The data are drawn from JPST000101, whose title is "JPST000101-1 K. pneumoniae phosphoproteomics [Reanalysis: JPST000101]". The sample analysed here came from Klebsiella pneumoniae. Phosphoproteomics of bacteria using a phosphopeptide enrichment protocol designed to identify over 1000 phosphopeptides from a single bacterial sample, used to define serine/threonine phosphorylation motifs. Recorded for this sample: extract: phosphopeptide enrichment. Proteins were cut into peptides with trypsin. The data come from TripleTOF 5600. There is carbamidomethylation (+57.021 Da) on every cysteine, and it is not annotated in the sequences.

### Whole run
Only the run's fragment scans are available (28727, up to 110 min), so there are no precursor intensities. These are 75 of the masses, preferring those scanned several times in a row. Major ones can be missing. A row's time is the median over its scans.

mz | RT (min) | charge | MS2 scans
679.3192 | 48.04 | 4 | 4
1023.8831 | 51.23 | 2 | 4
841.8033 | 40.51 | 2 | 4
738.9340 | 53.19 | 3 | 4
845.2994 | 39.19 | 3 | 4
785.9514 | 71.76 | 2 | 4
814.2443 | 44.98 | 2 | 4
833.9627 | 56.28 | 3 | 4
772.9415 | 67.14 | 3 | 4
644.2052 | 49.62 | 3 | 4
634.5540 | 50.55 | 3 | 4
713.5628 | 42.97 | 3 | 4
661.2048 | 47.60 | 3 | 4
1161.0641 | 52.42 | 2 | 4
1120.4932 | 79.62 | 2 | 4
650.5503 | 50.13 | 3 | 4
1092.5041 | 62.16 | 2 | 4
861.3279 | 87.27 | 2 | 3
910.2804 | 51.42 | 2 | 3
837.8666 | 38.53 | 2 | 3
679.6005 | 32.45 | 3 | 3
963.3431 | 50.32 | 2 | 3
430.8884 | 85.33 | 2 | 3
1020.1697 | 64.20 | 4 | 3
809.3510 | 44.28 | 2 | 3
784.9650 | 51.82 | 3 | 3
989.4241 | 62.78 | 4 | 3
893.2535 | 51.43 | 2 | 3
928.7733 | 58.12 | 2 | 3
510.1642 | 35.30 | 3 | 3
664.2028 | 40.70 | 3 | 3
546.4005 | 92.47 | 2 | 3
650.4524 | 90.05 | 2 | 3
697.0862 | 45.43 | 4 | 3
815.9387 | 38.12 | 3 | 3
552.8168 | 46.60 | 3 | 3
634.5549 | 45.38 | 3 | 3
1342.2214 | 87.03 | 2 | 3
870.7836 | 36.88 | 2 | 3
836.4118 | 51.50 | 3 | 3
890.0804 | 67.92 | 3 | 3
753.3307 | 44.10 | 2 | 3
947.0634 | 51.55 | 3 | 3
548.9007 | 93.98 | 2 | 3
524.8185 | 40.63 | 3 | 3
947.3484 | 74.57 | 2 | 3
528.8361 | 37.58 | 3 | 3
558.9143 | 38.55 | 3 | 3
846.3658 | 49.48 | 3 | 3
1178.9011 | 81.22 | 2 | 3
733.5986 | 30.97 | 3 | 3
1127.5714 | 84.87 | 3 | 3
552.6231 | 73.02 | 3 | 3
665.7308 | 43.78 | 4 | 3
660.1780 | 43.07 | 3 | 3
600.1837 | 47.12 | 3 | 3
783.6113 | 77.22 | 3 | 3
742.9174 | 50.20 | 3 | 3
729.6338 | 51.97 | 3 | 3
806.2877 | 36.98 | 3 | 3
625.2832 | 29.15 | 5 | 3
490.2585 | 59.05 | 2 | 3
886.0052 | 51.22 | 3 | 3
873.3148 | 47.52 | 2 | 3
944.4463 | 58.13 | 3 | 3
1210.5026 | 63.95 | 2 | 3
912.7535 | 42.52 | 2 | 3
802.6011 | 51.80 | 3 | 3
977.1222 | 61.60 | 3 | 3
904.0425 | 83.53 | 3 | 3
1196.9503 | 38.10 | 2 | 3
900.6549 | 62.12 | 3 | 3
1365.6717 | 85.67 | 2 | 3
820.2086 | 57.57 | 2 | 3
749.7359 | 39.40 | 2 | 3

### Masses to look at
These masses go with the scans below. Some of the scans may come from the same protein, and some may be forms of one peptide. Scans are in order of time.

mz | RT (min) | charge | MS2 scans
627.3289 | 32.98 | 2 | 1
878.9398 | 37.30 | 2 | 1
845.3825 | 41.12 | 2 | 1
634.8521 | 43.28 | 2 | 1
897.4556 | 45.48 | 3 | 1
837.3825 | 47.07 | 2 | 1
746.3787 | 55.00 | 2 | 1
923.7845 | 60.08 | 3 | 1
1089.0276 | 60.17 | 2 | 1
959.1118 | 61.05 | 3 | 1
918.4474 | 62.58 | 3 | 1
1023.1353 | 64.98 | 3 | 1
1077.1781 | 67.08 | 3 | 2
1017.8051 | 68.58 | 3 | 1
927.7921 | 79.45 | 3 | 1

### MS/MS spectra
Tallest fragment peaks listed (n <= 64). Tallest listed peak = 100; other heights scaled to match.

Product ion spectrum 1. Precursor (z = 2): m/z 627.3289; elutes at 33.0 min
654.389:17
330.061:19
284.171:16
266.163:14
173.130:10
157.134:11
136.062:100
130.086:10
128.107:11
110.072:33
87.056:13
What each peak is:
y2 284.171
y6 654.389
y1-NH3 130.086
y2-H2O 266.163
immonium N 87.056
immonium H 110.072
Best match: AGNEEVVSAIHK - 0.60
From: 2,5-didehydrogluconate reductase DkgA (dkgA, A0A0W8AWC7), if the peptide is right

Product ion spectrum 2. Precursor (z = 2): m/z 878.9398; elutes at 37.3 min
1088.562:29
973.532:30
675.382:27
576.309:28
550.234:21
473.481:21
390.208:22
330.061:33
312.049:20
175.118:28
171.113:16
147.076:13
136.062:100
What each peak is:
y1 175.118
y3 390.208
y5 576.309
y6 675.382
y9 973.532
y10 1088.562
b2 171.113
Best match: AVVM[Oxidation]DHDANIVSVSQR - 0.90
From: Glycerol kinase (glpK, A6TFR2)

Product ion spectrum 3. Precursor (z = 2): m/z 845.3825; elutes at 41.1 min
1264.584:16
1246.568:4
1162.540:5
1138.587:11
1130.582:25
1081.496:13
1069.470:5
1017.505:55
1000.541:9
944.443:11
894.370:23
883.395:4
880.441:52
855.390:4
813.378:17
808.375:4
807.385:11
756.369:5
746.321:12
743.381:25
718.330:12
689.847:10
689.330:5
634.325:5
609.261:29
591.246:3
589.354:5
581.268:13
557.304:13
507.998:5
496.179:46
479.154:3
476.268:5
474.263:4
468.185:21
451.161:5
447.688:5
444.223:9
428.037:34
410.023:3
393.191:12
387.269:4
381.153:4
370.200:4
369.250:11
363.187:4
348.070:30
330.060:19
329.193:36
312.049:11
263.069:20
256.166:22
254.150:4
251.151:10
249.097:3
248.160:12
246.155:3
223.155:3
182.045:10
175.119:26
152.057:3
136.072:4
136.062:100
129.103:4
What each peak is:
y1 175.119
y2 246.155
y3 393.191
y6 807.385
y7 944.443
y8 1081.496
b4 496.179
b5 609.261
b6 746.321
b7 883.395
b8 1069.470
y3-CH4SO 329.193
y4-CH4SO 444.223
y5-CH4SO 557.304
y6-CH4SO 743.381
y7-CH4SO 880.441
y8-CH4SO 1017.505
y9-CH4SO 1130.582
b4-NH3 479.154
b5-H2O 591.246
a4 468.185
a5 581.268
a6 718.330
a7 855.390
precursor-CH4SO^2 813.378
Best match: DDQHLHHWLDM[Oxidation]AR - 0.99
From: Urocanate hydratase (hutU, A6T6L0)

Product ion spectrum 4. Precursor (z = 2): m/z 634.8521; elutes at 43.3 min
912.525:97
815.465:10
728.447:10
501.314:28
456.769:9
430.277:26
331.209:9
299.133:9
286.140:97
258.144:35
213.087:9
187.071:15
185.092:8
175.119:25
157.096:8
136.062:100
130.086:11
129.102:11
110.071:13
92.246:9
What each peak is:
y1 175.119
y3 331.209
y4 430.277
y5 501.314
y7 728.447
y9 912.525
y9^2 456.769
b2 187.071
b3 286.140
a3 258.144
int. VG-CO 129.102
int. VG 157.096
int. PS 185.092
int. PSN 299.133
Best match: ADVAPSNLAVVGR - 0.99
From: UTP--glucose-1-phosphate uridylyltransferase (galU, A6TAK9)

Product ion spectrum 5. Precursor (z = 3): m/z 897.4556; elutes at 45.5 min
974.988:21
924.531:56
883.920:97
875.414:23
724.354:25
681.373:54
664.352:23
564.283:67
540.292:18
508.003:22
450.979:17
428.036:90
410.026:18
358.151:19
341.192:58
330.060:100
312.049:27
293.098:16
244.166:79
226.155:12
What each peak is:
y2 244.166
y8 924.531
b6 681.373
b6^2 341.192
b10^2 564.283
b16^2 883.920
y2-H2O 226.155
b6-NH3 664.352
b16-NH3^2 875.414
int. HGY 358.151
Best match: RGVRPDMVTDQTSAHDPLHGYLPK - 0.60
From: Urocanate hydratase (hutU, A6T6L0), if the peptide is right

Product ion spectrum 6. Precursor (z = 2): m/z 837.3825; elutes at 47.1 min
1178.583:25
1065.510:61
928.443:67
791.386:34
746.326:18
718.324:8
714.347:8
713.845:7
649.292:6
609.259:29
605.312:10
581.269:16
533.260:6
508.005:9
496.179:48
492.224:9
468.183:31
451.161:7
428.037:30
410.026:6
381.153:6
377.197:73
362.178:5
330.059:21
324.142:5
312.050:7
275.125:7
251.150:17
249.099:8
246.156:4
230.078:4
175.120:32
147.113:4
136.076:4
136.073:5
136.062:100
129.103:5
Against scan 3, this peptide measures about 16.00 Da lighter. Recurring here: that scan's b4, b5, b6, y1 and y2. Shifted by that mass: that scan's y3 to 377.197, y6 to 791.386, y7 to 928.443, y8 to 1065.510.
What each peak is:
y1 175.120
y2 246.156
y3 377.197
y4 492.224
y5 605.312
y6 791.386
y7 928.443
y8 1065.510
y8^2 533.260
y9 1178.583
b4 496.179
b5 609.259
b6 746.326
b10^2 649.292
y11-NH3^2 713.845
a4 468.183
a5 581.269
a6 718.324
int. HL 251.150
int. HH 275.125
int. DQH 381.153
y11-NH3^2+i 714.347
Best match: DDQHLHHWLDMAR - 0.99
From: Urocanate hydratase (hutU, A6T6L0)

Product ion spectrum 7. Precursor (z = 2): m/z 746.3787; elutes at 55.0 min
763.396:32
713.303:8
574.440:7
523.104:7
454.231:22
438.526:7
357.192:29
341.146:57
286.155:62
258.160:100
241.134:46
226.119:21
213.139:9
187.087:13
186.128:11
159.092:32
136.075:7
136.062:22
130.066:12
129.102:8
What each peak is:
y6 763.396
b2 286.155
b3 357.192
y1-H2O 129.102
a2 258.160
int. PQ 226.119
int. DPQ 341.146
int. PQDI 454.231
immonium Y 136.075
immonium W 159.092
Best match: WVALSGDPQDIYK - 0.90
From: Urocanate hydratase (hutU, A6T6L0)

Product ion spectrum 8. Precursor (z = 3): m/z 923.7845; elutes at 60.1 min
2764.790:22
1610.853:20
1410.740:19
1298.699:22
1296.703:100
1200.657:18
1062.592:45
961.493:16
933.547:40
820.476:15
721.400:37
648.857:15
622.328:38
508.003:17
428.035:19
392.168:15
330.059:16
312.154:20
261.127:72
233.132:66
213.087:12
What each peak is:
y6 622.328
y7 721.400
y8 820.476
y9 933.547
y10 1062.592
y12 1296.703
y12^2 648.857
y13 1410.740
y15 1610.853
y18^2 961.493
b2 261.127
b3 392.168
a2 233.132
int. DP 213.087
int. PDV 312.154
Best match: M[Oxidation]LMNNLDPDVAENPHELVVYGGIGR - 0.90
From: Urocanate hydratase (hutU, A6T6L0)

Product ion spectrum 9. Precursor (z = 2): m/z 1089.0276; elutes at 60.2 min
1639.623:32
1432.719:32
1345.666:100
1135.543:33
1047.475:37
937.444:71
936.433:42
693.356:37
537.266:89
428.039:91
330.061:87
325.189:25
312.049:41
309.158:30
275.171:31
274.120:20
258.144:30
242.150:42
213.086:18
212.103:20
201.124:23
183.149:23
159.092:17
What each peak is:
y2 275.171
y4 537.266
y6 693.356
y9 936.433
y11 1135.543
y13 1345.666
y14 1432.719
b2 242.150
y2-NH3 258.144
y10-NH3 1047.475
b3-H2O 325.189
int. SW 274.120
immonium W 159.092
Best match: IQTESWSPLAQGGEGVFDQK - 0.90
From: 2,5-didehydrogluconate reductase DkgA (dkgA, A0A0W8AWC7)

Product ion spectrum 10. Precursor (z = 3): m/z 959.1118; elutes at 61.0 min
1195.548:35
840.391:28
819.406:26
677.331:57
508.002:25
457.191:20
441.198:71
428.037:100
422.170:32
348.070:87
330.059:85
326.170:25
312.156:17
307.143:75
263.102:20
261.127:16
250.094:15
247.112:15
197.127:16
What each peak is:
y2 307.143
y3 422.170
y4^2 261.127
y6 677.331
y7 840.391
b2 263.102
int. VEP 326.170
int. PVED 441.198
Best match: FDETGASQIM[Oxidation]VEPVEDVTAYGVVDCK - 0.90
From: UTP--glucose-1-phosphate uridylyltransferase (galU, A6TAK9)

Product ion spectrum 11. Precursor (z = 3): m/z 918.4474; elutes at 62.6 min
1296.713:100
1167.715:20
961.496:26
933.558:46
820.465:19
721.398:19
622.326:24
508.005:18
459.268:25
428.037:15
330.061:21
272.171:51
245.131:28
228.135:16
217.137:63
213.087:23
Relative to scan 8, this peptide measures about 16.01 Da lighter. Recurring here: scan 8's y6, y7, y8, y9, y12 and y18^2.
What each peak is:
y5 459.268
y6 622.326
y7 721.398
y8 820.465
y9 933.558
y12 1296.713
y18^2 961.496
b2 245.131
a2 217.137
int. DP 213.087
int. NL 228.135
Best match: MLMNNLDPDVAENPHELVVYGGIGR - 0.90
From: Urocanate hydratase (hutU, A6T6L0)

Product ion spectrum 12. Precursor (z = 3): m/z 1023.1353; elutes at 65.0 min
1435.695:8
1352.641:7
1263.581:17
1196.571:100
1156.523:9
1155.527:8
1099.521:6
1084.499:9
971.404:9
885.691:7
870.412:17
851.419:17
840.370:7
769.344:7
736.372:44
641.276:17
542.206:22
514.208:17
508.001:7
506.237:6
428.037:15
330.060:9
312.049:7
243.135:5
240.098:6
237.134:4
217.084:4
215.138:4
What each peak is:
y6 736.372
y9 1099.521
y10 1196.571
y12 1352.641
y22^2 1263.581
b5 542.206
b6 641.276
b7 769.344
b8 840.370
b9 971.404
b10 1084.499
b11 1155.527
y13-CH4SO 1435.695
a5 514.208
int. HV 237.134
b11+i 1156.523
Best match: SMADHVQAMLAFHEM[Oxidation]GVPTFDYGNNIR - 0.90
From: Urocanate hydratase (hutU, A6T6L0)

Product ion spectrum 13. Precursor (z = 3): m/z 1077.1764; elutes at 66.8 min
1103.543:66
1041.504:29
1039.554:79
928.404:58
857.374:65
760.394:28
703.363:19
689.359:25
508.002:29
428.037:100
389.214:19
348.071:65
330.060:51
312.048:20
What each peak is:
y4 389.214
y7 689.359
y8 760.394
y11 1103.543
b8 857.374
b9 928.404
b10 1041.504
y11-CH4SO 1039.554
Best match: HADAGYEIAIECAAEQGLNLPM[Oxidation]VAATQGNAK - 0.60
From: Urocanate hydratase (hutU, A6T6L0), if the peptide is right

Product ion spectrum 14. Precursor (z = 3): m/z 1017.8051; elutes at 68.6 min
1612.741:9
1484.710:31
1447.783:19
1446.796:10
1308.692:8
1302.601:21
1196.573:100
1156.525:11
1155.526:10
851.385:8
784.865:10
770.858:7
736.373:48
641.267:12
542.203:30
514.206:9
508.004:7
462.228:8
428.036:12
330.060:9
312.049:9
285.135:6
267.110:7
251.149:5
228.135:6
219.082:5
Relative to scan 12, the neutral mass is about 15.99 Da lighter. Shared peaks include scan 12's b5, b6, b11, y6 and y10.
What each peak is:
y6 736.373
y7 851.385
y10 1196.573
y14 1612.741
b2 219.082
b5 542.203
b6 641.267
b11 1155.526
b12 1302.601
b14^2 784.865
a5 514.206
int. VQ 228.135
int. HE 267.110
int. FH 285.135
b11+i 1156.525
Best match: SMADHVQAMLAFHEMGVPTFDYGNNIR - 0.90
From: Urocanate hydratase (hutU, A6T6L0)

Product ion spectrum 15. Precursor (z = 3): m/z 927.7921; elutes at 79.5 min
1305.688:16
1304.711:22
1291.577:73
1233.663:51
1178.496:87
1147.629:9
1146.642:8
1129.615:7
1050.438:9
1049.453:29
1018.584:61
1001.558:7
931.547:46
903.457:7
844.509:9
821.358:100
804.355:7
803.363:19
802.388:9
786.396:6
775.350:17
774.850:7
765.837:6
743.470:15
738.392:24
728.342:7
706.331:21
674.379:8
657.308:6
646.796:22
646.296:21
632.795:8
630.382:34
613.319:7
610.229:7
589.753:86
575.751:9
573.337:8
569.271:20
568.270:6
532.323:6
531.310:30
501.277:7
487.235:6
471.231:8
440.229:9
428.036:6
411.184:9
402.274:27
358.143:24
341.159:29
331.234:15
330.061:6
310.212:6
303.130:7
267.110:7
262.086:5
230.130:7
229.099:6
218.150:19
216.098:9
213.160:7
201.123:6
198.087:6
What each peak is:
y2 218.150
y3 331.234
y4 402.274
y5 531.310
y6 630.382
y7 743.470
y8 844.509
y9 931.547
y10 1018.584
y11 1146.642
y12 1233.663
y13 1304.711
b3 341.159
b4 440.229
b5 569.271
b6 706.331
b7 821.358
b7^2 411.184
b9 1049.453
b10 1178.496
b10^2 589.753
b11 1291.577
b11^2 646.296
b13^2 774.850
y2-NH3 201.123
y10-NH3 1001.558
y10-NH3^2 501.277
y11-NH3 1129.615
b13-H2O^2 765.837
int. SQ-H2O 198.087
int. LV 213.160
int. SQ 216.098
int. PM 229.099
int. EH 267.110
int. SQS 303.130
int. PME 358.143
int. PMEI 471.231
int. PMEIW 657.308
int. PMEIWA 728.342
b11^2+i 646.796
Best match: PGWVEHDPMEIWASQSSTLVEALAK - 0.99
From: Glycerol kinase (glpK, A6TFR2)

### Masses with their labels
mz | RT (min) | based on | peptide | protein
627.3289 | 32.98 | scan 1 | AGNEEVVSAIHK (uncertain) | dkgA, if the peptide is right
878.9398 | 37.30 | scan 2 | AVVM[Oxidation]DHDANIVSVSQR | glpK
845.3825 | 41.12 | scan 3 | DDQHLHHWLDM[Oxidation]AR | hutU
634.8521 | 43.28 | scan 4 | ADVAPSNLAVVGR | galU
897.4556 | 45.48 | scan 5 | RGVRPDMVTDQTSAHDPLHGYLPK (uncertain) | hutU, if the peptide is right
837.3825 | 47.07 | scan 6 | DDQHLHHWLDMAR | hutU
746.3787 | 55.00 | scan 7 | WVALSGDPQDIYK | hutU
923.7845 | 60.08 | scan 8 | M[Oxidation]LMNNLDPDVAENPHELVVYGGIGR | hutU
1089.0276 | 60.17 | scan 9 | IQTESWSPLAQGGEGVFDQK | dkgA
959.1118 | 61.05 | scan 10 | FDETGASQIM[Oxidation]VEPVEDVTAYGVVDCK | galU
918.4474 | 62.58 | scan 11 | MLMNNLDPDVAENPHELVVYGGIGR | hutU
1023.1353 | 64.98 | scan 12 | SMADHVQAMLAFHEM[Oxidation]GVPTFDYGNNIR | hutU
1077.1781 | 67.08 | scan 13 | HADAGYEIAIECAAEQGLNLPM[Oxidation]VAATQGNAK (uncertain) | hutU, if the peptide is right
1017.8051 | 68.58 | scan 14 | SMADHVQAMLAFHEMGVPTFDYGNNIR | hutU
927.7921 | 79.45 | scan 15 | PGWVEHDPMEIWASQSSTLVEALAK | glpK

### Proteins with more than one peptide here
- Scans 2 and 15: 2 peptides of Glycerol kinase (glpK, A6TFR2). These scans cover residues 19-34 and 43-67 of its 503 residues.
- Scans 3, 6, 7, 8, 11, 12 and 14: 4 peptides of Urocanate hydratase (hutU, A6T6L0). These scans cover residues 32-56, 301-327, 362-374 and 385-397 of its 562 residues. Scans 5 and 13 may belong here too.
- Scans 4 and 10: 2 peptides of UTP--glucose-1-phosphate uridylyltransferase (galU, A6TAK9). These scans cover residues 159-184 and 205-217 of its 300 residues.